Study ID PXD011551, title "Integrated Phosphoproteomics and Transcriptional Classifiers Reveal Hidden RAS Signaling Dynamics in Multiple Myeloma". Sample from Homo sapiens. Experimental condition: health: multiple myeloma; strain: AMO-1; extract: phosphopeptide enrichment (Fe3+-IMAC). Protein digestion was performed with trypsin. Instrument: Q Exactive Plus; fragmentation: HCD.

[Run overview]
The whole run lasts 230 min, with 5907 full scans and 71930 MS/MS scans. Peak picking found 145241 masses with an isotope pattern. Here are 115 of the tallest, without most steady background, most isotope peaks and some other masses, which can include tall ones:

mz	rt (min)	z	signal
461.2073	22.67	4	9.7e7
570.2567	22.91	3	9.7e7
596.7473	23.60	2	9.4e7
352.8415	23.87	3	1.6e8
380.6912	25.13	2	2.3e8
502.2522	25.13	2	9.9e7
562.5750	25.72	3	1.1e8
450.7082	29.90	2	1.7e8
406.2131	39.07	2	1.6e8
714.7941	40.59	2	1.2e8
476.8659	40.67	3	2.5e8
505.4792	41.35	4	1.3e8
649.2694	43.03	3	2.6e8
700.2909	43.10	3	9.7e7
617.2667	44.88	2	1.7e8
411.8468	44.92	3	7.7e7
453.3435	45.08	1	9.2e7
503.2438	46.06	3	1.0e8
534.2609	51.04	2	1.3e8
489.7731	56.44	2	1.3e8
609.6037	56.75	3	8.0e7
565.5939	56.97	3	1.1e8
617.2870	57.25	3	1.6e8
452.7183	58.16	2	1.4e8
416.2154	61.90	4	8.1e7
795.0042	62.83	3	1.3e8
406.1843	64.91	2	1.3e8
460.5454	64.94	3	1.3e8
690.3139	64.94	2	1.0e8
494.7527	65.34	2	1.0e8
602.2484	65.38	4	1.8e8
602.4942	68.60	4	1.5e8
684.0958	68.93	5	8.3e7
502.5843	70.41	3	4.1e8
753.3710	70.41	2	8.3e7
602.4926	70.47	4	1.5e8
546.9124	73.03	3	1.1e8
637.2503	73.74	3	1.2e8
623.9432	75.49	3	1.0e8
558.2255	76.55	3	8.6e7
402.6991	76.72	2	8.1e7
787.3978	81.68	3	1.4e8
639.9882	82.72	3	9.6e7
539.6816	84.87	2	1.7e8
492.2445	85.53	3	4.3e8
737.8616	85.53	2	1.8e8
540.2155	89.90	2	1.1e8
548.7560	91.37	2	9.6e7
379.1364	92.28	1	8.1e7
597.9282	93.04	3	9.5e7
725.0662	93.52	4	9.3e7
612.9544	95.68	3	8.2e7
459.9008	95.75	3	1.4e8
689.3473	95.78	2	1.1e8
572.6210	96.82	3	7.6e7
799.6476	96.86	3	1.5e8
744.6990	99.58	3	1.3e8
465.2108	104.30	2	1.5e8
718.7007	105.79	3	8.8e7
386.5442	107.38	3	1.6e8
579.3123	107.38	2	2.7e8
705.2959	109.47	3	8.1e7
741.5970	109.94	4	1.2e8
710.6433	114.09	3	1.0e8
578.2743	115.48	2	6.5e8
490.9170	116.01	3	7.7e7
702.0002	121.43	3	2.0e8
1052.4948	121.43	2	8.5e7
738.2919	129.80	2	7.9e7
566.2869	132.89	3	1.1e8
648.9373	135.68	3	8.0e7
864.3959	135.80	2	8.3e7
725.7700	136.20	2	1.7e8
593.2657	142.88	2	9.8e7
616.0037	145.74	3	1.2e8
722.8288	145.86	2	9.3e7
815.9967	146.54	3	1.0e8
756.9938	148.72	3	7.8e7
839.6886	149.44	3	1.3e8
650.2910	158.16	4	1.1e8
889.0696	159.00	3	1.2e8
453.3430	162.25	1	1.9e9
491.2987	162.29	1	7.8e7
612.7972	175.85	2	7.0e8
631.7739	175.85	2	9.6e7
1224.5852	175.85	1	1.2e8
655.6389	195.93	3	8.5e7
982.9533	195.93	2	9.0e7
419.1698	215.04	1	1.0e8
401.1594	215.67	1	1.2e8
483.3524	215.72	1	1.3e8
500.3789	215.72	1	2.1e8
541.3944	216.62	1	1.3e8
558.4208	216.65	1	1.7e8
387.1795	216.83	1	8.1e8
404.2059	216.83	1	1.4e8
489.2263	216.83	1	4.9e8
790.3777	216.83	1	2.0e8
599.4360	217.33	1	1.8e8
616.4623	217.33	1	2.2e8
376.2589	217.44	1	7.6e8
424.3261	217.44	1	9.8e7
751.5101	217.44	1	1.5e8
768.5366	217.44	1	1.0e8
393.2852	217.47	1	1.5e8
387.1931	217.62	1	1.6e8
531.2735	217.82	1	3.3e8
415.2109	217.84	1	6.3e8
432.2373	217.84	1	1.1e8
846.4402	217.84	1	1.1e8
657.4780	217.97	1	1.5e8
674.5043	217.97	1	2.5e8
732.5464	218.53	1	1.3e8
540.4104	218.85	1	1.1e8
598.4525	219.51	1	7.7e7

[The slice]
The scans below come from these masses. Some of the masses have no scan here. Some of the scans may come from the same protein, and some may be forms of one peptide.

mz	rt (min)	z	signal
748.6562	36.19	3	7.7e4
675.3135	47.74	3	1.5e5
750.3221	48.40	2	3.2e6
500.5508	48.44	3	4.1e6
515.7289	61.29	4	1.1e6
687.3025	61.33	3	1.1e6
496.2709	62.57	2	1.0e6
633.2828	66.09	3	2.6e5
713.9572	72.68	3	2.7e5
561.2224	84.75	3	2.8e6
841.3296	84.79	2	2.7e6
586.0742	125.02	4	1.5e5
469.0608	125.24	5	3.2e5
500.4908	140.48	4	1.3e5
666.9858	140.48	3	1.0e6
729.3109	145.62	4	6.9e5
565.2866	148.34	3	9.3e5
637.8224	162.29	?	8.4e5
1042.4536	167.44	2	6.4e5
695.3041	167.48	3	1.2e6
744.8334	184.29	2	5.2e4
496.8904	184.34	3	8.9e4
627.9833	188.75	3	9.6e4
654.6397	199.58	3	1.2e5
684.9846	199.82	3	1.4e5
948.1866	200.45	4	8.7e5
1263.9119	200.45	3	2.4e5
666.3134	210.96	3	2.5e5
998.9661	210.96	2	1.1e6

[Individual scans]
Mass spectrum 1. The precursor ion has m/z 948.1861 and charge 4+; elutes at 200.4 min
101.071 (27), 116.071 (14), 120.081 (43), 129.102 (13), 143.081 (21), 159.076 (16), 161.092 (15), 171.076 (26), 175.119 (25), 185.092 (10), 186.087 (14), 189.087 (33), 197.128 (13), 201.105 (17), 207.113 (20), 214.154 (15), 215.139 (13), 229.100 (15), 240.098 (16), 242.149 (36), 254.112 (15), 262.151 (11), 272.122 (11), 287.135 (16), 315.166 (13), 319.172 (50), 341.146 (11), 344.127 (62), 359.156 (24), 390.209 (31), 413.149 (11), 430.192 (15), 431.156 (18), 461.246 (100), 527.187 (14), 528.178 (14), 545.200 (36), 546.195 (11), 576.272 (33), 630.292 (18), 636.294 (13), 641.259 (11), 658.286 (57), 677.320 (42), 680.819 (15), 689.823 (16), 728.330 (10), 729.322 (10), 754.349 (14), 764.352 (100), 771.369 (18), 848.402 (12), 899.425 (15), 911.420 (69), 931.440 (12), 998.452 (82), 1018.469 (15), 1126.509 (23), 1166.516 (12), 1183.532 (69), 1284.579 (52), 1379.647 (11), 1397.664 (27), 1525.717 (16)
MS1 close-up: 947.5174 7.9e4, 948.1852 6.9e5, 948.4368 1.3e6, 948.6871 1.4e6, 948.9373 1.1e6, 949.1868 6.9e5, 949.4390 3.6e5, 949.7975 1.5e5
Sequences that fit:
1. STST[+79.9663]PNVHMVSTTAPMDSNLIQLTGQSFSTDAAGSR (45%)
2. STS[+79.9663]TPNVHMVSTTAPMDSNLIQLTGQSFSTDAAGSR (15%)
3. STSTPNVHMVS[+79.9663]TTAPMDSNLIQLTGQSFSTDAAGSR (15%)
These differ only in where the modification sits.
From: Serine/threonine-protein kinase A-Raf (ARAF, P10398), if the peptide is right
Peak annotations (first sequence): 461.246 is y5, 764.352 is y8, 998.452 is y10, 911.420 is y9, 1183.532 is y12, 344.127 is PMD internal, 658.286 is PMDSNL internal, 1284.579 is y13, 319.172 is y3, 120.081 is immonium F, 677.320 is y7, 242.149 is IQ internal, 545.200 is PMDSN internal, 576.272 is y6, 189.087 is b2, 390.209 is y4, 101.071 is immonium Q, 1397.664 is y14, 171.076 is b2-H2O, 175.119 is y1, 359.156 is b4-H3PO4, 1126.509 is y11, 143.081 is AA internal, 431.156 is PMDS internal, 201.105 is PM-CO internal, 1525.717 is y15, 159.076 is TG internal, 287.135 is TGQ internal, 214.154 is IQ-CO internal, 161.092 is a2, 229.100 is PM internal, 430.192 is DSNL internal, 186.087 is GQ internal, 215.139 is LT internal, 315.166 is SNL internal, 197.128 is LT-H2O internal, 1166.516 is y12-NH3, 262.151 is y2, 1379.647 is y14-H2O

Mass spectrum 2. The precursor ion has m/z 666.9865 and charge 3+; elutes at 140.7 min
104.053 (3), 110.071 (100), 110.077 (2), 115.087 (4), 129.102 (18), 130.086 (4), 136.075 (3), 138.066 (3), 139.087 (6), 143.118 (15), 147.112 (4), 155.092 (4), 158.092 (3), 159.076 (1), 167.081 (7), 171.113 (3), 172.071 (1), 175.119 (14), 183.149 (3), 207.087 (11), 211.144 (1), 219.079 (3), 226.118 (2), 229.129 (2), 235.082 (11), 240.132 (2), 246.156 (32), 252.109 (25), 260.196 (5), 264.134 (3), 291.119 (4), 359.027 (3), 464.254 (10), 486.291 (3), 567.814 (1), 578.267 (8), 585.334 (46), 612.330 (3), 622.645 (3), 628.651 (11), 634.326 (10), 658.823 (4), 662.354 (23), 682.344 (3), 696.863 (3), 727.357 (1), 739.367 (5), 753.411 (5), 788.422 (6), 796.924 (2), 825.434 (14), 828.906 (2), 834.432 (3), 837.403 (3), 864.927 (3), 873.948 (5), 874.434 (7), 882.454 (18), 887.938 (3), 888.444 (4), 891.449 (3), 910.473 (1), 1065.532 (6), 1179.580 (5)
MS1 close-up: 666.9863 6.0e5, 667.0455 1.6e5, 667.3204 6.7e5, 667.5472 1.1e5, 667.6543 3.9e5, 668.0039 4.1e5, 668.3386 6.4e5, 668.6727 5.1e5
Sequences that fit:
1. HNGSLS[+79.9663]PGLEARDPLEAR (99%)
From: 182 kDa tankyrase-1-binding protein (TNKS1BP1, Q9C0C2)
Peak annotations: 110.071 is immonium H, 585.334 is y5, 246.156 is y2, 252.109 is b2, 662.354 is y12(2+), 882.454 is y17-H3PO4(2+), 143.118 is GL-CO internal, 825.434 is y16-H3PO4(2+), 175.119 is y1, 235.082 is b2-NH3, 464.254 is y8(2+), 634.326 is precursor-H3PO4(3+), 578.267 is b6-H3PO4, 753.411 is y14-H3PO4(2+), 658.823 is b13-H3PO4(2+), 291.119 is b3-H2O, 171.113 is GL internal, 183.149 is PL-CO internal, 158.092 is y1-NH3, 682.344 is y6-H2O, 696.863 is y13-H3PO4(2+), 837.403 is y15-NH3(2+), 229.129 is y2-NH3, 796.924 is y15-H3PO4(2+), 172.071 is NG internal, 910.473 is y8-NH3, 211.144 is PL internal

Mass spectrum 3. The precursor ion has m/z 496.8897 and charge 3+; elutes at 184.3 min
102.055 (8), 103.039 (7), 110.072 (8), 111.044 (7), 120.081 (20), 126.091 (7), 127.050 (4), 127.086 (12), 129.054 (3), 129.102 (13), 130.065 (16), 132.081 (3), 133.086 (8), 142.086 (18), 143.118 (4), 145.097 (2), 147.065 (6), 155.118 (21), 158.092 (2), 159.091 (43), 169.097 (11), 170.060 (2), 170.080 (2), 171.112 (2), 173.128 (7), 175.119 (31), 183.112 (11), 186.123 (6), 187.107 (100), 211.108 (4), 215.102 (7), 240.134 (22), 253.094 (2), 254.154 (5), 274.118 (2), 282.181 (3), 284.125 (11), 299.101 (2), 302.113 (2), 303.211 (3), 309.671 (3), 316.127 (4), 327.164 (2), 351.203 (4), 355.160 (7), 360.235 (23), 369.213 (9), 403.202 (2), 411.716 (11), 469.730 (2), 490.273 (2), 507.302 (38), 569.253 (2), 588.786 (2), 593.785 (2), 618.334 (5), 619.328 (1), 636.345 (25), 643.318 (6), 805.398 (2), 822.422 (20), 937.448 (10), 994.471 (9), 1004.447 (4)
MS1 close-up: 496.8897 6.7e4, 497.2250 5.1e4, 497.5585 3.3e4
Sequences that fit:
1. DVS[+79.9663]LGDWEFGKR (99%)
From: 182 kDa tankyrase-1-binding protein (TNKS1BP1, Q9C0C2)
Peak annotations: 187.107 is a2, 159.091 is immonium W, 507.302 is y4, 175.119 is y1, 636.345 is y5, 360.235 is y3, 120.081 is immonium F, 822.422 is y6, 284.125 is b3-H3PO4, 411.716 is y6(2+), 937.448 is y7, 994.471 is y8, 102.055 is immonium E, 215.102 is b2, 186.123 is GK internal, 254.154 is y4(2+), 618.334 is y5-H2O, 143.118 is LG-CO internal, 316.127 is WE internal, 303.211 is y2, 309.671 is y5-H2O(2+), 274.118 is DW-CO internal, 588.786 is y10-H3PO4(2+), 403.202 is y6-NH3(2+), 490.273 is y4-NH3, 171.112 is LG internal, 569.253 is b6-H3PO4, 302.113 is DW internal, 805.398 is y6-NH3, 158.092 is y1-NH3

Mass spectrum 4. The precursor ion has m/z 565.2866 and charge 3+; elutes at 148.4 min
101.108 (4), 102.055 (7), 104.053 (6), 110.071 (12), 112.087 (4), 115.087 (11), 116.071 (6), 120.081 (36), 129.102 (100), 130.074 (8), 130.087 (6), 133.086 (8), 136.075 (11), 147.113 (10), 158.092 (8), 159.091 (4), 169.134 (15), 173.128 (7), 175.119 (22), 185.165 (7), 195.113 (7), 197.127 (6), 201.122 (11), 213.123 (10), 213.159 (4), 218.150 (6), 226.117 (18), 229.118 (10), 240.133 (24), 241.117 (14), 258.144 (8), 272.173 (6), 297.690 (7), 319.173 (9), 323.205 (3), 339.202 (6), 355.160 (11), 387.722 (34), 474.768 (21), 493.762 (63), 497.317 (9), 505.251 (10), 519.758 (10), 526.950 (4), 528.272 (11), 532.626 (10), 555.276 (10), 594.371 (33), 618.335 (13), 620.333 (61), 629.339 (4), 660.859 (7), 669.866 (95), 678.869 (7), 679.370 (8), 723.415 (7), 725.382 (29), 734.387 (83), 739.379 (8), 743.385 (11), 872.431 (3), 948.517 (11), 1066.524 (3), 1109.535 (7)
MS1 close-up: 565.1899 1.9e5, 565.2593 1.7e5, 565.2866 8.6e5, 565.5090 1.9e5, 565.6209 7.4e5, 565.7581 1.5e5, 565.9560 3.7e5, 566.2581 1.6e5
Sequences that fit:
1. KEVLAS[+79.9663]PDRLWGSR (99%)
From: 182 kDa tankyrase-1-binding protein (TNKS1BP1, Q9C0C2)
Peak annotations: 669.866 is y12-H3PO4(2+), 734.387 is y13-H3PO4(2+), 493.762 is y8(2+), 620.333 is y11-H3PO4(2+), 387.722 is y6(2+), 240.133 is b2-H2O, 175.119 is y1, 241.117 is b2-NH3, 618.335 is y5, 201.122 is EV-CO internal, 528.272 is y9-H3PO4(2+), 229.118 is EV internal, 505.251 is y4, 532.626 is precursor-H3PO4(3+), 319.173 is y3, 258.144 is b2, 158.092 is y1-NH3, 185.165 is VL-CO internal, 102.055 is immonium E, 339.202 is b3-H2O, 159.091 is immonium W, 213.159 is VL internal, 101.108 is a1, 112.087 is immonium R-NH3, 872.431 is y7-NH3

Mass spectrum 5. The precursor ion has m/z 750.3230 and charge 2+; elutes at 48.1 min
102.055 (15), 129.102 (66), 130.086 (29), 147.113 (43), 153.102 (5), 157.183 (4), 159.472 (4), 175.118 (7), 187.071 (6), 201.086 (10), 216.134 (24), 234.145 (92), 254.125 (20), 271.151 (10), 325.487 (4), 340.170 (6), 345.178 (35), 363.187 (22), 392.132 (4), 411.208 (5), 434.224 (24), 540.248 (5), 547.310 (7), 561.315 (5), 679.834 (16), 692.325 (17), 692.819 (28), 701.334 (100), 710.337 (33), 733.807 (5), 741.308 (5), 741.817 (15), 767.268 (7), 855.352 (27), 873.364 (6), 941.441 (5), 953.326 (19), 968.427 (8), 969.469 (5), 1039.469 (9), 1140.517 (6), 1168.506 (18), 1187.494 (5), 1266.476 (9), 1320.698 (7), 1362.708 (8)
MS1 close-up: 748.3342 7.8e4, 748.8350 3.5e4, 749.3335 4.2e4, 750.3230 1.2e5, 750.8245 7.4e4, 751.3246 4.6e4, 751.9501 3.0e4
Sequences that fit:
1. NRS[+79.9663]AEEGELAESK (99%)
From: 182 kDa tankyrase-1-binding protein (TNKS1BP1, Q9C0C2)
Peak annotations: 701.334 is precursor-H3PO4(2+), 234.145 is y2, 129.102 is y1-H2O, 147.113 is y1, 345.178 is y3-H2O, 130.086 is y1-NH3, 855.352 is b8-H3PO4, 216.134 is y2-H2O, 434.224 is y4, 363.187 is y3, 254.125 is b2-NH3, 953.326 is b8, 102.055 is immonium E, 201.086 is AE internal, 271.151 is b2, 1039.469 is b10-H3PO4, 767.268 is b6, 547.310 is y5, 187.071 is EG internal, 340.170 is b3-H3PO4, 411.208 is b4-H3PO4, 540.248 is b5-H3PO4

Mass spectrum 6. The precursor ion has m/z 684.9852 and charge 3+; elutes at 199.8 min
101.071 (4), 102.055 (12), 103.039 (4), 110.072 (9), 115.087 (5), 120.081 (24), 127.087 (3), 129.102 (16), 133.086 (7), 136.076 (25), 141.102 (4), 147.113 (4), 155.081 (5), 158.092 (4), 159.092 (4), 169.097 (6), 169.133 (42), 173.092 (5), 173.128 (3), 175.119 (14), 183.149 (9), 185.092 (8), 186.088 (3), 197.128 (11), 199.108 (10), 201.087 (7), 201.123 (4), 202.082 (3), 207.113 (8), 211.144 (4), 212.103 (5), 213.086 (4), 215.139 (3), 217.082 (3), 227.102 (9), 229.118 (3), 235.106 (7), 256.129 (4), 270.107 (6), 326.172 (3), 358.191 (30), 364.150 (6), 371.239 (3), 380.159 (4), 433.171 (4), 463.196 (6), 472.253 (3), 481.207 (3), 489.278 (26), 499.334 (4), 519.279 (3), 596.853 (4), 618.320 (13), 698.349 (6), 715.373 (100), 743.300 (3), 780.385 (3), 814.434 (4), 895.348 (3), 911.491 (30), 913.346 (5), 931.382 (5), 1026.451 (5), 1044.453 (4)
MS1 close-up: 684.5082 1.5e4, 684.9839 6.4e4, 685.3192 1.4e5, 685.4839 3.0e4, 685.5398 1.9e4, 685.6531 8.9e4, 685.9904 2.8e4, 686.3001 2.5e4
Sequences that fit:
1. YAEYSFTS[+79.9663]LPVPESNLR (50%)
2. YAEYS[+79.9663]FTSLPVPESNLR (30%)
3. YAEYSFT[+79.9663]SLPVPESNLR (20%)
These differ only in where the modification sits.
From: Telomere-associated protein RIF1 (RIF1, Q5UIP0)
Peak annotations (first sequence): 715.373 is y6, 169.133 is PV-CO internal, 358.191 is y6(2+), 911.491 is y8, 489.278 is y4, 136.076 is immonium Y, 120.081 is immonium F, 175.119 is y1, 618.320 is y5, 102.055 is immonium E, 197.128 is PV internal, 199.108 is PE-CO internal, 227.102 is PE internal, 183.149 is LP-CO internal, 207.113 is a2, 201.087 is AE internal, 235.106 is b2, 364.150 is b3, 698.349 is y6-NH3, 173.092 is AE-CO internal, 931.382 is b8-H3PO4, 211.144 is LP internal, 158.092 is y1-NH3, 814.434 is y7, 326.172 is VPE internal, 472.253 is y4-NH3, 202.082 is SN internal, 217.082 is ES internal, 743.300 is b6-H2O

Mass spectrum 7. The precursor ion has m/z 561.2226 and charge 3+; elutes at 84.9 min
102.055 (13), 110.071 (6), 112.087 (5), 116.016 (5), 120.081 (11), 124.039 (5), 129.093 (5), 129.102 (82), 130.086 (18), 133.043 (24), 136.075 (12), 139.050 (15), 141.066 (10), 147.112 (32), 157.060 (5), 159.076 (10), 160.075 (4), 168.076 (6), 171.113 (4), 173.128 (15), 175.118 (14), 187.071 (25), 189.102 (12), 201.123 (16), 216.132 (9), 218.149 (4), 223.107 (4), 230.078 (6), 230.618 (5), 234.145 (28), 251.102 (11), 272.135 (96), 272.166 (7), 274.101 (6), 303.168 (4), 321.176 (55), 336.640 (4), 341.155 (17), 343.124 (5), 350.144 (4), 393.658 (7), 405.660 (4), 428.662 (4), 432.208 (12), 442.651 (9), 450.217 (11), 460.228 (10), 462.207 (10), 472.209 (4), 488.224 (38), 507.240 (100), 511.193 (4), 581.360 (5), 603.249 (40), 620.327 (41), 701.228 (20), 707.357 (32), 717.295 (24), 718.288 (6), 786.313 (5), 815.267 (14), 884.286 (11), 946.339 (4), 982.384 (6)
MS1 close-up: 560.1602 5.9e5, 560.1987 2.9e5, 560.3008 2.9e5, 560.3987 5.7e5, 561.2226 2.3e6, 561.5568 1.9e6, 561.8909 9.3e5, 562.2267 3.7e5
Sequences that fit:
1. RDS[+79.9663]FDNC[+57.0215]SLGESSK (99%)
From: Telomere-associated protein RIF1 (RIF1, Q5UIP0)
Peak annotations: 507.240 is y5, 272.135 is b2, 129.102 is y1-H2O, 321.176 is y3, 620.327 is y6, 603.249 is b5-H3PO4, 488.224 is b4-H3PO4, 147.112 is y1, 707.357 is y7, 234.145 is y2, 187.071 is GE internal, 133.043 is immonium C(cam), 717.295 is b6-H3PO4, 701.228 is b5, 130.086 is y1-NH3, 341.155 is b3-H3PO4, 201.123 is SL internal, 173.128 is SL-CO internal, 815.267 is b6, 102.055 is immonium E, 432.208 is y4-H2O, 120.081 is immonium F, 450.217 is y4, 159.076 is GE-CO internal, 216.132 is y2-H2O, 230.078 is DN internal, 274.101 is GES internal, 112.087 is immonium R-NH3, 303.168 is y3-H2O, 171.113 is LG internal

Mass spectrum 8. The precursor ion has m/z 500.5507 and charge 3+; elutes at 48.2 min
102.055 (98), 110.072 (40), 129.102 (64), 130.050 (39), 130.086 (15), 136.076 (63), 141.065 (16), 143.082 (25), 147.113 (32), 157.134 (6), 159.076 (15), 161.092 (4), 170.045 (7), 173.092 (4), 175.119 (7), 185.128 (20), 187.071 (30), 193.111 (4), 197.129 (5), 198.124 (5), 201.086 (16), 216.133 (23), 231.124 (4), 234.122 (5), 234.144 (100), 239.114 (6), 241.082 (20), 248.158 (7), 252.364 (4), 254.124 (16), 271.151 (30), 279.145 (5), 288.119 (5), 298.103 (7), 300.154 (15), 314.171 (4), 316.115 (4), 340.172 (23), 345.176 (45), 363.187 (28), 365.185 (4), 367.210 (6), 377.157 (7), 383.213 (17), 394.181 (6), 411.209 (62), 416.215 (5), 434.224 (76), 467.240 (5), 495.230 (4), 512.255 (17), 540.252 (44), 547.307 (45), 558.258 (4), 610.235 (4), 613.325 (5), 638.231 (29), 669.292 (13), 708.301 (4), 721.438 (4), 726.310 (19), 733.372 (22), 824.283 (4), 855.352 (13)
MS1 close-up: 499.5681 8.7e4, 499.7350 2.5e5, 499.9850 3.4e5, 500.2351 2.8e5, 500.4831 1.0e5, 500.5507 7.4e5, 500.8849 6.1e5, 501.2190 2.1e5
The same neutral mass as scan 5, in a different charge state and at about the same time. Recurring here: that scan's b2, y1, y2, y3, y4 and y5.
Sequences that fit:
1. NRS[+79.9663]AEEGELAESK (99%)
From: 182 kDa tankyrase-1-binding protein (TNKS1BP1, Q9C0C2)
Peak annotations: 234.144 is y2, 102.055 is immonium E, 434.224 is y4, 129.102 is y1-H2O, 411.209 is b4-H3PO4, 345.176 is y3-H2O, 547.307 is y5, 540.252 is b5-H3PO4, 147.113 is y1, 271.151 is b2, 187.071 is EG internal, 638.231 is b5, 363.187 is y3, 216.133 is y2-H2O, 340.172 is b3-H3PO4, 733.372 is y7, 185.128 is LA internal, 726.310 is b7-H3PO4, 201.086 is AE internal, 254.124 is b2-NH3, 159.076 is EG-CO internal, 300.154 is GEL internal, 130.086 is y1-NH3, 669.292 is b6-H3PO4, 855.352 is b8-H3PO4, 298.103 is EEG-H2O internal, 157.134 is LA-CO internal, 288.119 is AES internal, 416.215 is y4-H2O, 316.115 is EEG internal, 314.171 is ELA internal, 610.235 is a5, 173.092 is y3-H2O(2+)

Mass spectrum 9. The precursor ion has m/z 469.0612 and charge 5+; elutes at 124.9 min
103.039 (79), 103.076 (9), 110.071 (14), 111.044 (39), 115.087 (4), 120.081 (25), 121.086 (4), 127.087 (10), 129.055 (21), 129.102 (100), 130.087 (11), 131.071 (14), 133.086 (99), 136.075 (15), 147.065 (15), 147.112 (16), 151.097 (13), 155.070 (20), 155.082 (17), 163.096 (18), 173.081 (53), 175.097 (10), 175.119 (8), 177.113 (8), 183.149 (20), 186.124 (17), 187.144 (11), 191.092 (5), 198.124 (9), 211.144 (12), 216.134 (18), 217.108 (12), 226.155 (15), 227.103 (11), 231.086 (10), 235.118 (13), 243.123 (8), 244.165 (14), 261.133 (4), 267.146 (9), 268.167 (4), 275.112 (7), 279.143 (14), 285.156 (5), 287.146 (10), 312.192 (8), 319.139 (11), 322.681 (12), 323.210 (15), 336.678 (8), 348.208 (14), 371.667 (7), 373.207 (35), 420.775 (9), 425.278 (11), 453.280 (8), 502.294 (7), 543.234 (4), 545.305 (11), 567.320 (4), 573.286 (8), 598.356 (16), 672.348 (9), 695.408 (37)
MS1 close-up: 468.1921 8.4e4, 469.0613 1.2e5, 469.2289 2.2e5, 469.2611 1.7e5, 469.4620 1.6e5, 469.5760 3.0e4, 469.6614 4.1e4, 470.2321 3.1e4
Sequences that fit:
1. S[+79.9663]KSC[+57.0215]KVPGLGKPLTLPPKPEK (45%)
2. SKS[+79.9663]C[+57.0215]KVPGLGKPLTLPPKPEK (45%)
These differ only in where the modification sits.
From: 182 kDa tankyrase-1-binding protein (TNKS1BP1, Q9C0C2)
Peak annotations (first sequence): 129.102 is y1-H2O, 695.408 is y6, 373.207 is y3, 147.112 is y1, 598.356 is y5, 348.208 is y6(2+), 130.087 is y1-NH3, 287.146 is b5-H3PO4(2+), 198.124 is b2-H3PO4, 672.348 is b6-H3PO4, 336.678 is b6-H3PO4(2+), 573.286 is b5-H3PO4, 285.156 is b3-H3PO4

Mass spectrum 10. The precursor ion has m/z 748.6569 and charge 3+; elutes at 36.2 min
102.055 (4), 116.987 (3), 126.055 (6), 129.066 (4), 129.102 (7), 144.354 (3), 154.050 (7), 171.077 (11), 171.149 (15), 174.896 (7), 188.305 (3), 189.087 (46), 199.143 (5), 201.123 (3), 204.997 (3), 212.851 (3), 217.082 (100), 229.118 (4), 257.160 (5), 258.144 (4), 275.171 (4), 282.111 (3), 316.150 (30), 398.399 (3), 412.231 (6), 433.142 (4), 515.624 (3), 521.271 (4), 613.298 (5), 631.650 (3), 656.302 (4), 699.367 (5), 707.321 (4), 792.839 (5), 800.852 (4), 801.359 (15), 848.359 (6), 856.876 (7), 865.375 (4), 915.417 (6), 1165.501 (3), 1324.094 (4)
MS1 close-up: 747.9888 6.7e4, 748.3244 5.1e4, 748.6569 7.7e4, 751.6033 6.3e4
Sequences that fit:
1. SEVVESTTES[+79.9663]QDKENSHQK isolated at M+2 (65%)
2. SEVVES[+79.9663]TTESQDKENSHQK isolated at M+2 (10%)
3. SEVVESTTESQDKENS[+79.9663]HQK isolated at M+2 (5%)
These differ only in where the modification sits.
From: Telomere-associated protein RIF1 (RIF1, Q5UIP0), if the peptide is right
Peak annotations (first sequence): 217.082 is b2, 189.087 is a2, 316.150 is b3, 171.149 is VV-CO internal, 129.102 is y1-H2O, 412.231 is y3, 199.143 is VV internal, 257.160 is y2-H2O, 258.144 is y2-NH3, 656.302 is y11-H3PO4(2+), 229.118 is EV internal, 102.055 is immonium E, 275.171 is y2, 201.123 is EV-CO internal

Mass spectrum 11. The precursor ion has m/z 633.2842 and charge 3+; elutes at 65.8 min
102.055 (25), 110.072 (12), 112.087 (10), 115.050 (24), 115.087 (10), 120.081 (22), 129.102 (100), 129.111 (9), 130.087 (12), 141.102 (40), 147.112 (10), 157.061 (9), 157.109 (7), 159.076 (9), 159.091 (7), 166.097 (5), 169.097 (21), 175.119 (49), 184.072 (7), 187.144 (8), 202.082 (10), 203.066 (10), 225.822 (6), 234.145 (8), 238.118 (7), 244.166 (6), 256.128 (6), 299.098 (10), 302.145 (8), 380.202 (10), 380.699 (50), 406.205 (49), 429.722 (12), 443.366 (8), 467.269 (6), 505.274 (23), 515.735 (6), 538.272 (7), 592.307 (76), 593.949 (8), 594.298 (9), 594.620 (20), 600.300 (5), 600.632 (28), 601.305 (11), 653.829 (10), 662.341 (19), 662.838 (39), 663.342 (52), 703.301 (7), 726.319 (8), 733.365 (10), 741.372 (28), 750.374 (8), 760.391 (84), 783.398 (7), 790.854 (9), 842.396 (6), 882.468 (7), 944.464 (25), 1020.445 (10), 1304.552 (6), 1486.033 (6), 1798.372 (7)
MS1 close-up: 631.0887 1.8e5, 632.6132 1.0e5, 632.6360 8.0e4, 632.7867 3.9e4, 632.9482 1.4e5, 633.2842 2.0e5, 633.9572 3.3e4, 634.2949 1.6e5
Sequences that fit:
1. GGSDGTPRGS[+79.9663]PSPASVSSGR isolated at M+2 (95%)
From: Serine/threonine-protein kinase A-Raf (ARAF, P10398)
Peak annotations: 760.391 is y8, 592.307 is y6, 663.342 is y7, 380.699 is y8(2+), 175.119 is y1, 406.205 is y4, 141.102 is PA-CO internal, 662.838 is y14-H3PO4(2+)+i, 741.372 is y16-H3PO4(2+), 944.464 is y10, 115.050 is b2, 505.274 is y5, 169.097 is PA internal, 662.341 is y14-H3PO4(2+), 112.087 is immonium R-NH3, 203.066 is SD internal, 299.098 is b4-H2O, 202.082 is b3, 159.076 is GT internal, 302.145 is y3-NH3, 238.118 is GTP-H2O internal, 157.109 is y1-H2O, 184.072 is b3-H2O, 256.128 is GTP internal, 842.396 is y18-H3PO4(2+), 1304.552 is b14

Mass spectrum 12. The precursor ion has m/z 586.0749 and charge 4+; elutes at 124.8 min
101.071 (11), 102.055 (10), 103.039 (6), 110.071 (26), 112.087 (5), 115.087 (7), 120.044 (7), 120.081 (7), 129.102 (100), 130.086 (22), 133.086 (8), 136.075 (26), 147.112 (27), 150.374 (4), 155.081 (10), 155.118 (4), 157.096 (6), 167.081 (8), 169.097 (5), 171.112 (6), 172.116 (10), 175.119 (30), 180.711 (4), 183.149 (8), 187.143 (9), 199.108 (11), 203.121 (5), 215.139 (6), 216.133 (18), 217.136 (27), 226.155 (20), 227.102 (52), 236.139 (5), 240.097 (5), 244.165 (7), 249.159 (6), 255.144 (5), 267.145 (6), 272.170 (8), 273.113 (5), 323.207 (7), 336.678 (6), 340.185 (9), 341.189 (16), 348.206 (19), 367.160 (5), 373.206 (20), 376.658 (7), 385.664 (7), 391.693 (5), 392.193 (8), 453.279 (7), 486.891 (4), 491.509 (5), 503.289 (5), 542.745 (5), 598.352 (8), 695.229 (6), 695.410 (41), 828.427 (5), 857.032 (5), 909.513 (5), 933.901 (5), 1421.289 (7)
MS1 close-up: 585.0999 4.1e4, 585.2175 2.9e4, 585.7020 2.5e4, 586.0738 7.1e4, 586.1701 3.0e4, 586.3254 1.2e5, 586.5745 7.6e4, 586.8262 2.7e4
Sequences that fit:
1. SKS[+79.9663]C[+57.0215]KVPGLGKPLTLPPKPEK (85%)
From: 182 kDa tankyrase-1-binding protein (TNKS1BP1, Q9C0C2)
Peak annotations: 129.102 is y1-H2O, 695.410 is y6, 147.112 is y1, 130.086 is y1-NH3, 373.206 is y3, 348.206 is y6(2+), 216.133 is b2, 199.108 is b2-NH3, 102.055 is immonium E, 598.352 is y5, 323.207 is PPK internal, 376.658 is b6-H2O(2+), 385.664 is b6(2+), 453.279 is PGLGK internal, 336.678 is b6-H3PO4(2+)

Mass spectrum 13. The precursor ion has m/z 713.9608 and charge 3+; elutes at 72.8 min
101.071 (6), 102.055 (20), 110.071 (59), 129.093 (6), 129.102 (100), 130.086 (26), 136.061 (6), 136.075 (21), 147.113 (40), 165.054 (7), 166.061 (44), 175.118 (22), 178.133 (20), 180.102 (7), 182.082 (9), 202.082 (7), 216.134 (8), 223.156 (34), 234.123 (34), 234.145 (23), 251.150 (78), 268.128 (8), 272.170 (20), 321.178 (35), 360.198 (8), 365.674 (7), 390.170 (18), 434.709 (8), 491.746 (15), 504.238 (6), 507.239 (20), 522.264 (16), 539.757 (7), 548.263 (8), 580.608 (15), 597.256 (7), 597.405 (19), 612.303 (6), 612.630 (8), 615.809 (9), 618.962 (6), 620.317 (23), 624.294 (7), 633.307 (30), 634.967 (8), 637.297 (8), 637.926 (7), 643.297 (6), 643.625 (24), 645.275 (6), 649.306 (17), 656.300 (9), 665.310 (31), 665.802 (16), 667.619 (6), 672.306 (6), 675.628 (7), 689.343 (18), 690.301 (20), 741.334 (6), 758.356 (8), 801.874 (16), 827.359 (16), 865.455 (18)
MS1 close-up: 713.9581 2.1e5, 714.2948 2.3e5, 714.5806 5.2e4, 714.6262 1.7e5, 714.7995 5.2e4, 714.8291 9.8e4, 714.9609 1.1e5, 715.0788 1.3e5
Relative to scan 7, the neutral mass is about 458.21 Da heavier. Recurring here: that scan's y1, y2, y3, y5 and y6.
Sequences that fit:
1. LHKRDS[+79.9663]FDNC[+57.0215]S[+79.9663]LGESSK (99%)
From: Telomere-associated protein RIF1 (RIF1, Q5UIP0)
Peak annotations: 129.102 is y1-H2O, 251.150 is b2, 110.071 is immonium H, 147.113 is y1, 321.178 is y3, 223.156 is a2, 130.086 is y1-NH3, 620.317 is y6, 234.145 is y2, 102.055 is immonium E, 507.239 is y5, 689.343 is y7-H3PO4, 548.263 is b9-H3PO4(2+), 216.134 is y2-H2O, 360.198 is b6-H3PO4(2+), 597.256 is b9(2+)

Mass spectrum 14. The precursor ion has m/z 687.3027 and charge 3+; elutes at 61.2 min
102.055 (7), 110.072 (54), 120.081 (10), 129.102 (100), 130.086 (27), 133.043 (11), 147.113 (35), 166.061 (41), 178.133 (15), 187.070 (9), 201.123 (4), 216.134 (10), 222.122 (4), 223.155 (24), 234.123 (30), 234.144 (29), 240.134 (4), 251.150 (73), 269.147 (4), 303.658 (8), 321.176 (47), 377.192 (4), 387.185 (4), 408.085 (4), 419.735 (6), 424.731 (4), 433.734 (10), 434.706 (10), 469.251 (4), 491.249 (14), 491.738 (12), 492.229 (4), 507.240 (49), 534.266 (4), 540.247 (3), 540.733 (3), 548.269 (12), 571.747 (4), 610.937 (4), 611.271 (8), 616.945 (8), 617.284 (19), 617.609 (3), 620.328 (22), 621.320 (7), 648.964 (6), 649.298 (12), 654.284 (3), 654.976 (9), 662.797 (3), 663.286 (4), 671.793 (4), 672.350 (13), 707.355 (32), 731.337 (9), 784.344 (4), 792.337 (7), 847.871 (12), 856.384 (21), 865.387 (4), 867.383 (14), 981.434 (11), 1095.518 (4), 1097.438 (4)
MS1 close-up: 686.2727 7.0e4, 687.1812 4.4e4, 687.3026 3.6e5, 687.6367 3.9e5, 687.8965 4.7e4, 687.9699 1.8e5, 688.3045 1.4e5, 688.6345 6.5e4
Against scan 13, this peptide measures about 79.97 Da lighter. Recurring here: scan 13's b2, y1, y2, y3, y5 and y6.
Sequences that fit:
1. LHKRDS[+79.9663]FDNC[+57.0215]SLGESSK (99%)
From: Telomere-associated protein RIF1 (RIF1, Q5UIP0)
Peak annotations: 129.102 is y1-H2O, 251.150 is b2, 110.072 is immonium H, 507.240 is y5, 321.176 is y3, 147.113 is y1, 707.355 is y7, 234.144 is y2, 130.086 is y1-NH3, 223.155 is a2, 620.328 is y6, 856.384 is y15-H3PO4(2+), 491.249 is b8-H3PO4(2+), 867.383 is y8, 548.269 is b9-H3PO4(2+), 133.043 is immonium C(cam), 981.434 is y9, 216.134 is y2-H2O, 433.734 is b7-H3PO4(2+), 120.081 is immonium F, 187.070 is GE internal, 102.055 is immonium E, 792.337 is y14-H3PO4(2+), 387.185 is SLGE internal, 201.123 is SL internal

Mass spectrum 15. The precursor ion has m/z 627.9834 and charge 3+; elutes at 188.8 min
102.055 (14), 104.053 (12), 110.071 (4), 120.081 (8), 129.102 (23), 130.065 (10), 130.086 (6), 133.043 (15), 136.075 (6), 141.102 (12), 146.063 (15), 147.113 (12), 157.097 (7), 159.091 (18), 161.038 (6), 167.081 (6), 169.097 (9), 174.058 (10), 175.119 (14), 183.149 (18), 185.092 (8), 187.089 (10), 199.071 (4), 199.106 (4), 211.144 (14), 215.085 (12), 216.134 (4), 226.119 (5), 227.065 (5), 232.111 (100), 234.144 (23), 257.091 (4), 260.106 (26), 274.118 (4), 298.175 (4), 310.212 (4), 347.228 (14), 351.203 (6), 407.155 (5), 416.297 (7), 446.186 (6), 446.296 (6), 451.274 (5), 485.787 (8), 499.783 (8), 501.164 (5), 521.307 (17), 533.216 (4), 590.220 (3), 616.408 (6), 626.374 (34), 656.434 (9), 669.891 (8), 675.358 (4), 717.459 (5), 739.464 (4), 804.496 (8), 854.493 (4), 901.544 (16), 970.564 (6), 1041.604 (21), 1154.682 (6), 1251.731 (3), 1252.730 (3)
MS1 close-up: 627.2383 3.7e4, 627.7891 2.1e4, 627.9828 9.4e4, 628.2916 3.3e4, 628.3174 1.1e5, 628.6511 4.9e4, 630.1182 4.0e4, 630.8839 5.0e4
Sequences that fit:
1. C[+57.0215]VWSPLAS[+79.9663]PSTSILKR (99%)
From: Telomere-associated protein RIF1 (RIF1, Q5UIP0)
Peak annotations: 232.111 is a2, 626.374 is y12-H3PO4(2+), 260.106 is b2, 1041.604 is y10-H3PO4, 183.149 is PL-CO internal, 159.091 is immonium W, 521.307 is y10-H3PO4(2+), 901.544 is y8, 133.043 is a1, 175.119 is y1, 211.144 is PL internal, 485.787 is y9-H3PO4(2+), 185.092 is SP internal, 669.891 is y13-H3PO4(2+), 804.496 is y7, 157.097 is SP-CO internal, 416.297 is y3, 167.081 is SP-H2O internal, 616.408 is y5, 1154.682 is y11-H3PO4, 446.186 is b3, 970.564 is y9-H3PO4, 717.459 is y6, 451.274 is y8(2+), 675.358 is y12(2+), 298.175 is SPL internal, 274.118 is WS internal, 533.216 is b4, 1252.730 is y12-H3PO4+i, 1251.731 is y12-H3PO4

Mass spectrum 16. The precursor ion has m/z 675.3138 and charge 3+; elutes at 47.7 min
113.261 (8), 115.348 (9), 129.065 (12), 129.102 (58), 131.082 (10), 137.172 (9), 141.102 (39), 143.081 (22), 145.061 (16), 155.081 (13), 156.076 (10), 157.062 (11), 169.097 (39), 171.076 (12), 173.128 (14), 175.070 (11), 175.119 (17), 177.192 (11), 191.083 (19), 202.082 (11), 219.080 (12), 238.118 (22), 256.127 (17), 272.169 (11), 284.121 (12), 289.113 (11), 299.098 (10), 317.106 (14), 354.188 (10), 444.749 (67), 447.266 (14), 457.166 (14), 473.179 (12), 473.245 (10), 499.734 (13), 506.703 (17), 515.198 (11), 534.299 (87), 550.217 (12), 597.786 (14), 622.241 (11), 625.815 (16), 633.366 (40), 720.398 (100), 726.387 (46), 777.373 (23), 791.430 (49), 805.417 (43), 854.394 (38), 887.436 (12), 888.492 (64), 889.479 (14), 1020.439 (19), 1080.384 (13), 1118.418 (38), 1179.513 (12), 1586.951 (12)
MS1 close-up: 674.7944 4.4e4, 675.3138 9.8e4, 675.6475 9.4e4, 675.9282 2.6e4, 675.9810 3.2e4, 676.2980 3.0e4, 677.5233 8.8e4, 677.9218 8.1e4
Sequences that fit:
1. GGSDGTPRGS[+79.9663]PSPASVSSGRK (55%)
2. GGSDGTPRGSPS[+79.9663]PASVSSGRK (30%)
These differ only in where the modification sits.
From: Serine/threonine-protein kinase A-Raf (ARAF, P10398)
Peak annotations (first sequence): 720.398 is y7, 534.299 is y5, 444.749 is y9(2+), 888.492 is y9, 129.102 is y1-H2O, 791.430 is y8, 726.387 is y15-H3PO4(2+), 805.417 is y17-H3PO4(2+), 633.366 is y6, 169.097 is PA internal, 141.102 is PA-CO internal, 1118.418 is b12-H2O, 238.118 is GTP-H2O internal, 256.127 is GTP internal, 145.061 is GS internal, 317.106 is b4, 457.166 is b6-H2O, 447.266 is y4, 289.113 is a4, 202.082 is b3, 157.062 is SS-H2O internal, 175.070 is SS internal, 299.098 is b4-H2O

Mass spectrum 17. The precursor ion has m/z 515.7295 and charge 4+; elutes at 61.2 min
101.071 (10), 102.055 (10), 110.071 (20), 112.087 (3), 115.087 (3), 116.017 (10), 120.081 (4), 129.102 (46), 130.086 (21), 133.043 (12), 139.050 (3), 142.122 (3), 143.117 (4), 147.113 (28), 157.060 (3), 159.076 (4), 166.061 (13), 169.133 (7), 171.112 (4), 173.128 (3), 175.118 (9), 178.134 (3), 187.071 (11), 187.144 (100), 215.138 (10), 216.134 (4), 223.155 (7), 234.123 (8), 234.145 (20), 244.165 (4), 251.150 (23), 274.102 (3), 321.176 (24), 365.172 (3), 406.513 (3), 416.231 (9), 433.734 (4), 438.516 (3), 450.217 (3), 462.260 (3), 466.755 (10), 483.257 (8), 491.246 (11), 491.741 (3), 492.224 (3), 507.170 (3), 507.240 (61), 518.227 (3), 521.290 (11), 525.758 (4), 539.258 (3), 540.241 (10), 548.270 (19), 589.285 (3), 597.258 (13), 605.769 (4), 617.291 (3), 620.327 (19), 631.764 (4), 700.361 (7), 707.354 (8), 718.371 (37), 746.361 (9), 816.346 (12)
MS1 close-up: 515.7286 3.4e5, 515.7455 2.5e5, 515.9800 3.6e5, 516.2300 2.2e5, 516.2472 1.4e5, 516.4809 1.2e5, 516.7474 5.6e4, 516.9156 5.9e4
The same neutral mass as scan 14, at another charge and at about the same time. Shared peaks include that scan's b2, y1, y2, y3, y5, y6 and y7.
Sequences that fit:
1. LHKRDS[+79.9663]FDNC[+57.0215]SLGESSK (99%)
From: Telomere-associated protein RIF1 (RIF1, Q5UIP0)
Peak annotations: 507.240 is y5, 129.102 is y1-H2O, 147.113 is y1, 321.176 is y3, 251.150 is b2, 130.086 is y1-NH3, 110.071 is immonium H, 234.145 is y2, 620.327 is y6, 548.270 is b9-H3PO4(2+), 597.258 is b9(2+), 133.043 is immonium C(cam), 187.071 is GE internal, 491.246 is b8-H3PO4(2+), 102.055 is immonium E, 540.241 is b8(2+), 707.354 is y7, 223.155 is a2, 159.076 is GE-CO internal, 120.081 is immonium F, 433.734 is b7-H3PO4(2+), 171.112 is LG internal, 216.134 is y2-H2O, 143.117 is LG-CO internal, 274.102 is GES internal, 112.087 is immonium R-NH3, 450.217 is y4

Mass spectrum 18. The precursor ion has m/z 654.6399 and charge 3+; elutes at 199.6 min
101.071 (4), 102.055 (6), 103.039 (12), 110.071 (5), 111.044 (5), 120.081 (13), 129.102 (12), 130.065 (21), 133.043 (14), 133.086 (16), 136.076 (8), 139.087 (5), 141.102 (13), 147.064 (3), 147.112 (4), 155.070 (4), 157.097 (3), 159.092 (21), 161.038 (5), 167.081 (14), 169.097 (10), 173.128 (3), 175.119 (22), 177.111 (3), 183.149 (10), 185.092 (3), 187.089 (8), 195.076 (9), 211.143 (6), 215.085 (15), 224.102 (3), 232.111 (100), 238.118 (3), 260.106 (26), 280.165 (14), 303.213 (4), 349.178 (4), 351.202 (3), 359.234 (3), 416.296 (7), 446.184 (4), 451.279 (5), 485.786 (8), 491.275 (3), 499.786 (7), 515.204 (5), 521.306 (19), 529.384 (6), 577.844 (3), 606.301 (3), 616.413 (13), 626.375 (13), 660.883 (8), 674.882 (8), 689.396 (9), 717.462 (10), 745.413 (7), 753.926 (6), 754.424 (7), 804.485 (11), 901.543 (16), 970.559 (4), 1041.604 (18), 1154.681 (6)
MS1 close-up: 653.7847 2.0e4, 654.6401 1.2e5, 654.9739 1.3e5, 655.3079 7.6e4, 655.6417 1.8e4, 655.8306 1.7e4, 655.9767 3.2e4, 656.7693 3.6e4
Relative to scan 15, this peptide measures about 79.97 Da heavier. The peaks in common include that scan's b3, y1, y3, y5, y6, y7, y8 and y8(2+).
Sequences that fit:
1. C[+57.0215]VWS[+79.9663]PLAS[+79.9663]PSTSILKR (99%)
From: Telomere-associated protein RIF1 (RIF1, Q5UIP0)
Peak annotations: 232.111 is a2, 260.106 is b2, 175.119 is y1, 159.092 is immonium W, 521.306 is y10-H3PO4(2+), 1041.604 is y10-H3PO4, 901.543 is y8, 167.081 is PS-H2O internal, 133.043 is a1, 616.413 is y5, 626.375 is y12-H3PO4(2+), 804.485 is y7, 183.149 is PL-CO internal, 717.462 is y6, 485.786 is y9-H3PO4(2+), 416.296 is y3, 1154.681 is y11-H3PO4, 529.384 is y4, 211.143 is PL internal, 515.204 is b4-H3PO4, 451.279 is y8(2+), 970.559 is y9-H3PO4, 446.184 is b3, 303.213 is y2, 157.097 is PS-CO internal, 185.092 is PS internal, 359.234 is y6(2+), 577.844 is y11-H3PO4(2+)

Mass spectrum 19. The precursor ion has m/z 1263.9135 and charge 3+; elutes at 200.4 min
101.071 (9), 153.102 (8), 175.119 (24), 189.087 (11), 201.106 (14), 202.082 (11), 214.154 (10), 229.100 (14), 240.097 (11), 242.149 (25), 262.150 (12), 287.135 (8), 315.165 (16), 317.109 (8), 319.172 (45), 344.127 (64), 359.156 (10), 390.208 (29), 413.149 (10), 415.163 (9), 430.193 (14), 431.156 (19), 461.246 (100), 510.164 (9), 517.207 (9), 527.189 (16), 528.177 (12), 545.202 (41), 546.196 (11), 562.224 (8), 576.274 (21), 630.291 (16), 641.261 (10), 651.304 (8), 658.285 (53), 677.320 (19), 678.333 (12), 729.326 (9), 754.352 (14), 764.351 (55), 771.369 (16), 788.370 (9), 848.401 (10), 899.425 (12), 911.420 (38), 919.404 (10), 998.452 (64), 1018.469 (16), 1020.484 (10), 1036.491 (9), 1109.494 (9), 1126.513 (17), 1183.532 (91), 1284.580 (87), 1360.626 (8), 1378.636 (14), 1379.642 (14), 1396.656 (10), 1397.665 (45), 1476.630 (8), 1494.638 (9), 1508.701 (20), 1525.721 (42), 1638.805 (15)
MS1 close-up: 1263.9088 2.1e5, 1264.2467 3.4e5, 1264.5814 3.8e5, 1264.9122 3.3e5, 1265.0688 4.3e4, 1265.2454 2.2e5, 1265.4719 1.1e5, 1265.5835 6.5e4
Sequences that fit:
1. STST[+79.9663]PNVHMVSTTAPMDSNLIQLTGQSFSTDAAGSR (55%)
2. STS[+79.9663]TPNVHMVSTTAPMDSNLIQLTGQSFSTDAAGSR (25%)
3. STSTPNVHMVS[+79.9663]TTAPMDSNLIQLTGQSFSTDAAGSR (10%)
These differ only in where the modification sits.
From: Serine/threonine-protein kinase A-Raf (ARAF, P10398)
Peak annotations (first sequence): 461.246 is y5, 1183.532 is y12, 1284.580 is y13, 998.452 is y10, 344.127 is PMD internal, 764.351 is y8, 658.285 is PMDSNL internal, 319.172 is y3, 1397.665 is y14, 1525.721 is y15, 545.202 is PMDSN internal, 911.420 is y9, 390.208 is y4, 242.149 is IQ internal, 175.119 is y1, 576.274 is y6, 1508.701 is y15-NH3, 431.156 is PMDS internal, 677.320 is y7, 1126.513 is y11, 315.165 is SNL internal, 1638.805 is y16, 1379.642 is y14-H2O, 201.106 is PM-CO internal, 430.193 is DSNL internal, 229.100 is PM internal, 754.352 is y15-H2O(2+), 262.150 is y2, 202.082 is SN internal, 189.087 is b2, 359.156 is b4-H3PO4, 214.154 is IQ-CO internal, 1494.638 is b14, 101.071 is immonium Q, 1109.494 is y11-NH3, 1036.491 is b10-H3PO4, 415.163 is APMD internal, 1476.630 is b14-H2O, 317.109 is DSN internal, 287.135 is TGQ internal

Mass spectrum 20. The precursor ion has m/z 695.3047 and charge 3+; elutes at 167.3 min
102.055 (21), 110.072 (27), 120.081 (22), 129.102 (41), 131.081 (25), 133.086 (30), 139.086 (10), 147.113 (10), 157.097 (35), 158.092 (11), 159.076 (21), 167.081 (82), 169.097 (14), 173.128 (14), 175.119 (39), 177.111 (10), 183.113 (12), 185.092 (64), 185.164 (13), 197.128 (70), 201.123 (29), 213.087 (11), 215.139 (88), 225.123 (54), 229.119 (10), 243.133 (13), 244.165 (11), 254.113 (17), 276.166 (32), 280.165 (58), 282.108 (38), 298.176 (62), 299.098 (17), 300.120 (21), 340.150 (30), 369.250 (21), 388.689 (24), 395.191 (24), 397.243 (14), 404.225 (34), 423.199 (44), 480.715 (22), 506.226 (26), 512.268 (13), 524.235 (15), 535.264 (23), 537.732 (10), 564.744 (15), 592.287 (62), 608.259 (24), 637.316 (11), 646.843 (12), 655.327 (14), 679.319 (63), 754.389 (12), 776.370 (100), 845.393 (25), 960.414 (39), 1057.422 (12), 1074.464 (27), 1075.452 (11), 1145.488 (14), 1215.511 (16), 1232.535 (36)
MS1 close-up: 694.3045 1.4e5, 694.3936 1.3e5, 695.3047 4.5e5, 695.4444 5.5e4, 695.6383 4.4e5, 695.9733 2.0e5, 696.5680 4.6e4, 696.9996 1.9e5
Sequences that fit:
1. ELDPSLVSANDS[+79.9663]PSGMQTR (99%)
From: Telomere-associated protein RIF1 (RIF1, Q5UIP0)
Peak annotations: 776.370 is y7, 215.139 is a2, 167.081 is PS-H2O internal, 185.092 is PS internal, 679.319 is y6, 592.287 is y5, 298.176 is PSL internal, 280.165 is PSL-H2O internal, 225.123 is b2-H2O, 423.199 is y8-H3PO4(2+), 960.414 is y9-H3PO4, 175.119 is y1, 282.108 is DPS-H2O internal, 1232.535 is y12-H3PO4, 157.097 is PS-CO internal, 404.225 is y3, 276.166 is y2, 340.150 is b3-H2O, 201.123 is SL internal, 1074.464 is y10-H3PO4, 131.081 is SA-CO internal, 845.393 is y8-H3PO4, 388.689 is y7(2+), 535.264 is y4, 480.715 is y9-H3PO4(2+), 300.120 is DPS internal, 102.055 is a1, 159.076 is SA internal, 524.235 is b5-H2O, 173.128 is SL-CO internal, 1145.488 is y11-H3PO4, 397.243 is PSLV internal, 655.327 is b6, 243.133 is b2, 183.113 is SL-H2O internal, 754.389 is b7, 213.087 is DP internal, 637.316 is b6-H2O, 158.092 is y1-NH3, 229.119 is LD internal, 537.732 is y10-H3PO4(2+)

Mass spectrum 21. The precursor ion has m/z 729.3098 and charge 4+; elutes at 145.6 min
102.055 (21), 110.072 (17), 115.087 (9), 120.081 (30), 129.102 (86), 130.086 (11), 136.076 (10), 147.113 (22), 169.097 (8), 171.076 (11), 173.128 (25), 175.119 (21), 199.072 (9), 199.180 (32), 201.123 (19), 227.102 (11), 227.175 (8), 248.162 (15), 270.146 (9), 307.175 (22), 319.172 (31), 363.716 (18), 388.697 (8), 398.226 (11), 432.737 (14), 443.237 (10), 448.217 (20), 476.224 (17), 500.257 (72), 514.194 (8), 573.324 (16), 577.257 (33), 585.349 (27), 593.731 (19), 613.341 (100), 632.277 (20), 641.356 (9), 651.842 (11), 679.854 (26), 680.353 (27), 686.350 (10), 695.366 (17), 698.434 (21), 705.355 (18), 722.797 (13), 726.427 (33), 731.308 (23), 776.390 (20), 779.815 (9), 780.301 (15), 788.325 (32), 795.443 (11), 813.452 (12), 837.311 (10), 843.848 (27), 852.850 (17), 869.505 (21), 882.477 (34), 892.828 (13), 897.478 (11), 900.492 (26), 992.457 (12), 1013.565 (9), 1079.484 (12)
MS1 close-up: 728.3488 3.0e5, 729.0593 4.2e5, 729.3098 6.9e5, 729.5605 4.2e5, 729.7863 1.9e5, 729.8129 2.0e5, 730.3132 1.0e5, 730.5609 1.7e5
Sequences that fit:
1. RASQGLLSSIENS[+79.9663]ES[+79.9663]DSSEAKEEGSR isolated at M+1 (85%)
2. RASQGLLSSIENS[+79.9663]ESDS[+79.9663]SEAKEEGSR isolated at M+1 (10%)
These differ only in where the modification sits.
From: Telomere-associated protein RIF1 (RIF1, Q5UIP0)
Peak annotations (first sequence): 613.341 is b6, 500.257 is b5, 882.477 is b9-H2O, 577.257 is y5, 726.427 is b7, 199.180 is LL-CO internal, 319.172 is y3, 585.349 is a6, 900.492 is b9, 173.128 is LS-CO internal, 307.175 is b6(2+), 698.434 is a7, 102.055 is immonium E, 175.119 is y1, 776.390 is y7, 632.277 is y12-H3PO4(2+), 448.217 is y4, 201.123 is LS internal, 705.355 is y6, 363.716 is b7(2+), 780.301 is y14-H3PO4(2+), 992.457 is y9, 1079.484 is y10, 813.452 is b8, 398.226 is b8-H2O(2+), 795.443 is b8-H2O, 443.237 is b4, 837.311 is y15-H3PO4(2+), 1013.565 is b10, 388.697 is y7(2+), 227.175 is LL internal

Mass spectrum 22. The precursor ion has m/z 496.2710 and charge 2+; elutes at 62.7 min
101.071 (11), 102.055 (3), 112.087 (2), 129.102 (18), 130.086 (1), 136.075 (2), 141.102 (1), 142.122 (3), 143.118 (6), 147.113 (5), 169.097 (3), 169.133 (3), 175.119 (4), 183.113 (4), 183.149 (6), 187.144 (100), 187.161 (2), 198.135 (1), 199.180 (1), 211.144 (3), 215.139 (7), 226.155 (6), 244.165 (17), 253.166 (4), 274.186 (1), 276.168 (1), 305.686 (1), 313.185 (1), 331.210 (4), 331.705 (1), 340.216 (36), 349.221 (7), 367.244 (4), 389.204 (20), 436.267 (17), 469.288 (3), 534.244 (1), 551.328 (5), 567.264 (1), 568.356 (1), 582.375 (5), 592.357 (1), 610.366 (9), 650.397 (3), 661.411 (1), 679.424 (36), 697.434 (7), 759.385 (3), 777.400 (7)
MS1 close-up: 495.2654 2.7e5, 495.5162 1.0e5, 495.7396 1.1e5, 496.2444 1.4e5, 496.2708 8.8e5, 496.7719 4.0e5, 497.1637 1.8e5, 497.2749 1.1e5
Sequences that fit:
1. TLPIRS[+79.9663]PK (99%)
From: Telomere-associated protein RIF1 (RIF1, Q5UIP0)
Peak annotations: 187.144 is a2, 679.424 is y6-H3PO4, 340.216 is y6-H3PO4(2+), 389.204 is y6(2+), 129.102 is y1-H2O, 244.165 is y2, 777.400 is y6, 215.139 is b2, 183.149 is LP-CO internal, 226.155 is y2-H2O, 147.113 is y1, 582.375 is y5-H3PO4, 367.244 is PIR internal, 650.397 is b6-H3PO4, 469.288 is y4-H3PO4, 759.385 is y6-H2O, 211.144 is LP internal, 112.087 is immonium R-NH3, 534.244 is PIRS[+79.9663] internal, 567.264 is y4, 313.185 is y3-H3PO4, 130.086 is y1-NH3

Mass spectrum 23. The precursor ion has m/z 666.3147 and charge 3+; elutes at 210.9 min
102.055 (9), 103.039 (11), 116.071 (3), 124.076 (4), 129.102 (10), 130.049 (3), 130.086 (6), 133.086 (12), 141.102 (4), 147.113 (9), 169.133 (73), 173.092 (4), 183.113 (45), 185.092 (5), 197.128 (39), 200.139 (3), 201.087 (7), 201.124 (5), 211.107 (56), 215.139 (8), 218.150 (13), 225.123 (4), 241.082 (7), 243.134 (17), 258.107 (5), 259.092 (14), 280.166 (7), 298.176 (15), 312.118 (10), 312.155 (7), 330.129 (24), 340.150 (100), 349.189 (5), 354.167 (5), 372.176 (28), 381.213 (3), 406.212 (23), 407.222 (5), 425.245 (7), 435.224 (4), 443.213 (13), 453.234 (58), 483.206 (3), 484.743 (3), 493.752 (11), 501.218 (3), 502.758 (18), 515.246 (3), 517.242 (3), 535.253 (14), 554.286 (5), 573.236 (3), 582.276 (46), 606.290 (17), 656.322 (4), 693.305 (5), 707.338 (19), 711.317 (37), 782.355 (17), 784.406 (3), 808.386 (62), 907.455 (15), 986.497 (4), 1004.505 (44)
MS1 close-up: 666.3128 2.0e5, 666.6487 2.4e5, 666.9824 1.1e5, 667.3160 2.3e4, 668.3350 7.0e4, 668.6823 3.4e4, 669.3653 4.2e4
Sequences that fit:
1. [+42.0106]-S[+79.9663]VELEEALPVTTAEGMAK (99%)
From: Histone H1.10 (H1-10, Q92522)
Peak annotations: 340.150 is b3-H3PO4, 169.133 is PV-CO internal, 808.386 is y8, 453.234 is b4-H3PO4, 211.107 is b2-H3PO4, 582.276 is b5-H3PO4, 1004.505 is y10, 197.128 is PV internal, 711.317 is b6-H3PO4, 372.176 is ELE internal, 330.129 is EEA internal, 406.212 is y4, 707.338 is y7, 502.758 is y10(2+), 606.290 is y6, 243.134 is EL internal, 782.355 is b7-H3PO4, 298.176 is PVT internal, 907.455 is y9, 535.253 is y5, 259.092 is EE internal, 443.213 is LEEA internal, 218.150 is y2, 493.752 is y10-H2O(2+), 129.102 is y1-H2O, 312.118 is EEA-H2O internal, 147.113 is y1, 102.055 is immonium E, 215.139 is EL-CO internal, 280.166 is PVT-H2O internal, 201.087 is EA internal, 241.082 is EE-H2O internal, 130.086 is y1-NH3, 349.189 is y3, 354.167 is ELE-H2O internal, 201.124 is y2-NH3, 258.107 is AEG internal, 173.092 is TA internal, 986.497 is y10-H2O, 225.123 is EL-H2O internal, 200.139 is y2-H2O, 517.242 is y5-H2O, 501.218 is ELEE internal

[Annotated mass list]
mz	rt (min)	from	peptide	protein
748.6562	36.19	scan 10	SEVVESTTES[+79.9663]QDKENSHQK isolated at M+2 (uncertain)	RIF1, if the peptide is right
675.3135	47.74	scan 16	GGSDGTPRGS[+79.9663]PSPASVSSGRK (site uncertain)	ARAF
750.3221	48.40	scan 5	NRS[+79.9663]AEEGELAESK	TNKS1BP1
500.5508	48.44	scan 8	NRS[+79.9663]AEEGELAESK	TNKS1BP1
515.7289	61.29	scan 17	LHKRDS[+79.9663]FDNC[+57.0215]SLGESSK	RIF1
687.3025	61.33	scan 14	LHKRDS[+79.9663]FDNC[+57.0215]SLGESSK	RIF1
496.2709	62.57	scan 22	TLPIRS[+79.9663]PK	RIF1
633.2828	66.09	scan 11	GGSDGTPRGS[+79.9663]PSPASVSSGR isolated at M+2	ARAF
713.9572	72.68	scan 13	LHKRDS[+79.9663]FDNC[+57.0215]S[+79.9663]LGESSK	RIF1
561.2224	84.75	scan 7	RDS[+79.9663]FDNC[+57.0215]SLGESSK	RIF1
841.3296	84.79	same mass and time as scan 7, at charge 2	RDS[+79.9663]FDNC[+57.0215]SLGESSK	RIF1
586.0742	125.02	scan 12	SKS[+79.9663]C[+57.0215]KVPGLGKPLTLPPKPEK	TNKS1BP1
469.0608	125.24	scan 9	S[+79.9663]KSC[+57.0215]KVPGLGKPLTLPPKPEK (site uncertain)	TNKS1BP1
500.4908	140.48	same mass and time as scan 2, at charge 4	HNGSLS[+79.9663]PGLEARDPLEAR	TNKS1BP1
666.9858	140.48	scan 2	HNGSLS[+79.9663]PGLEARDPLEAR	TNKS1BP1
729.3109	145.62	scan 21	RASQGLLSSIENS[+79.9663]ES[+79.9663]DSSEAKEEGSR isolated at M+1 (site uncertain)	RIF1
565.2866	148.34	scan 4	KEVLAS[+79.9663]PDRLWGSR	TNKS1BP1
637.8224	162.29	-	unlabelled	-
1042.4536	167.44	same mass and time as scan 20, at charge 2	ELDPSLVSANDS[+79.9663]PSGMQTR	RIF1
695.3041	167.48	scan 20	ELDPSLVSANDS[+79.9663]PSGMQTR	RIF1
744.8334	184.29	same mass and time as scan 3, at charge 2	DVS[+79.9663]LGDWEFGKR	TNKS1BP1
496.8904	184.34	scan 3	DVS[+79.9663]LGDWEFGKR	TNKS1BP1
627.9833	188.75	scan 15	C[+57.0215]VWSPLAS[+79.9663]PSTSILKR	RIF1
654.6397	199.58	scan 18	C[+57.0215]VWS[+79.9663]PLAS[+79.9663]PSTSILKR	RIF1
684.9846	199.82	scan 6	YAEYSFTS[+79.9663]LPVPESNLR (site uncertain)	RIF1
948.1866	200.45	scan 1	STST[+79.9663]PNVHMVSTTAPMDSNLIQLTGQSFSTDAAGSR (only a guess)	ARAF, if the peptide is right
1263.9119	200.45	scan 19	STST[+79.9663]PNVHMVSTTAPMDSNLIQLTGQSFSTDAAGSR (site uncertain)	ARAF
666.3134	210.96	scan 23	[+42.0106]-S[+79.9663]VELEEALPVTTAEGMAK	H1-10
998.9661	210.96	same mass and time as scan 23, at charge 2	[+42.0106]-S[+79.9663]VELEEALPVTTAEGMAK	H1-10

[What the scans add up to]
- Scans 2, 3, 4, 5, 8, 9 and 12: 5 peptides of 182 kDa tankyrase-1-binding protein (TNKS1BP1, Q9C0C2). These scans cover residues 173-186, 880-891, 1380-1397, 1664-1676 and 1687-1707 of its 1729 residues.
- Scans 6, 7, 13, 14, 15, 17, 18, 20, 21 and 22: 7 peptides of Telomere-associated protein RIF1 (RIF1, Q5UIP0). These scans cover residues 1540-1565, 1659-1675, 1683-1699, 2150-2184 and 2343-2350 of its 2472 residues. Scan 10 may belong here too.
- Scans 11, 16 and 19: 3 peptides of Serine/threonine-protein kinase A-Raf (ARAF, P10398). These scans cover residues 212-268 of its 606 residues. Scan 1 may belong here too.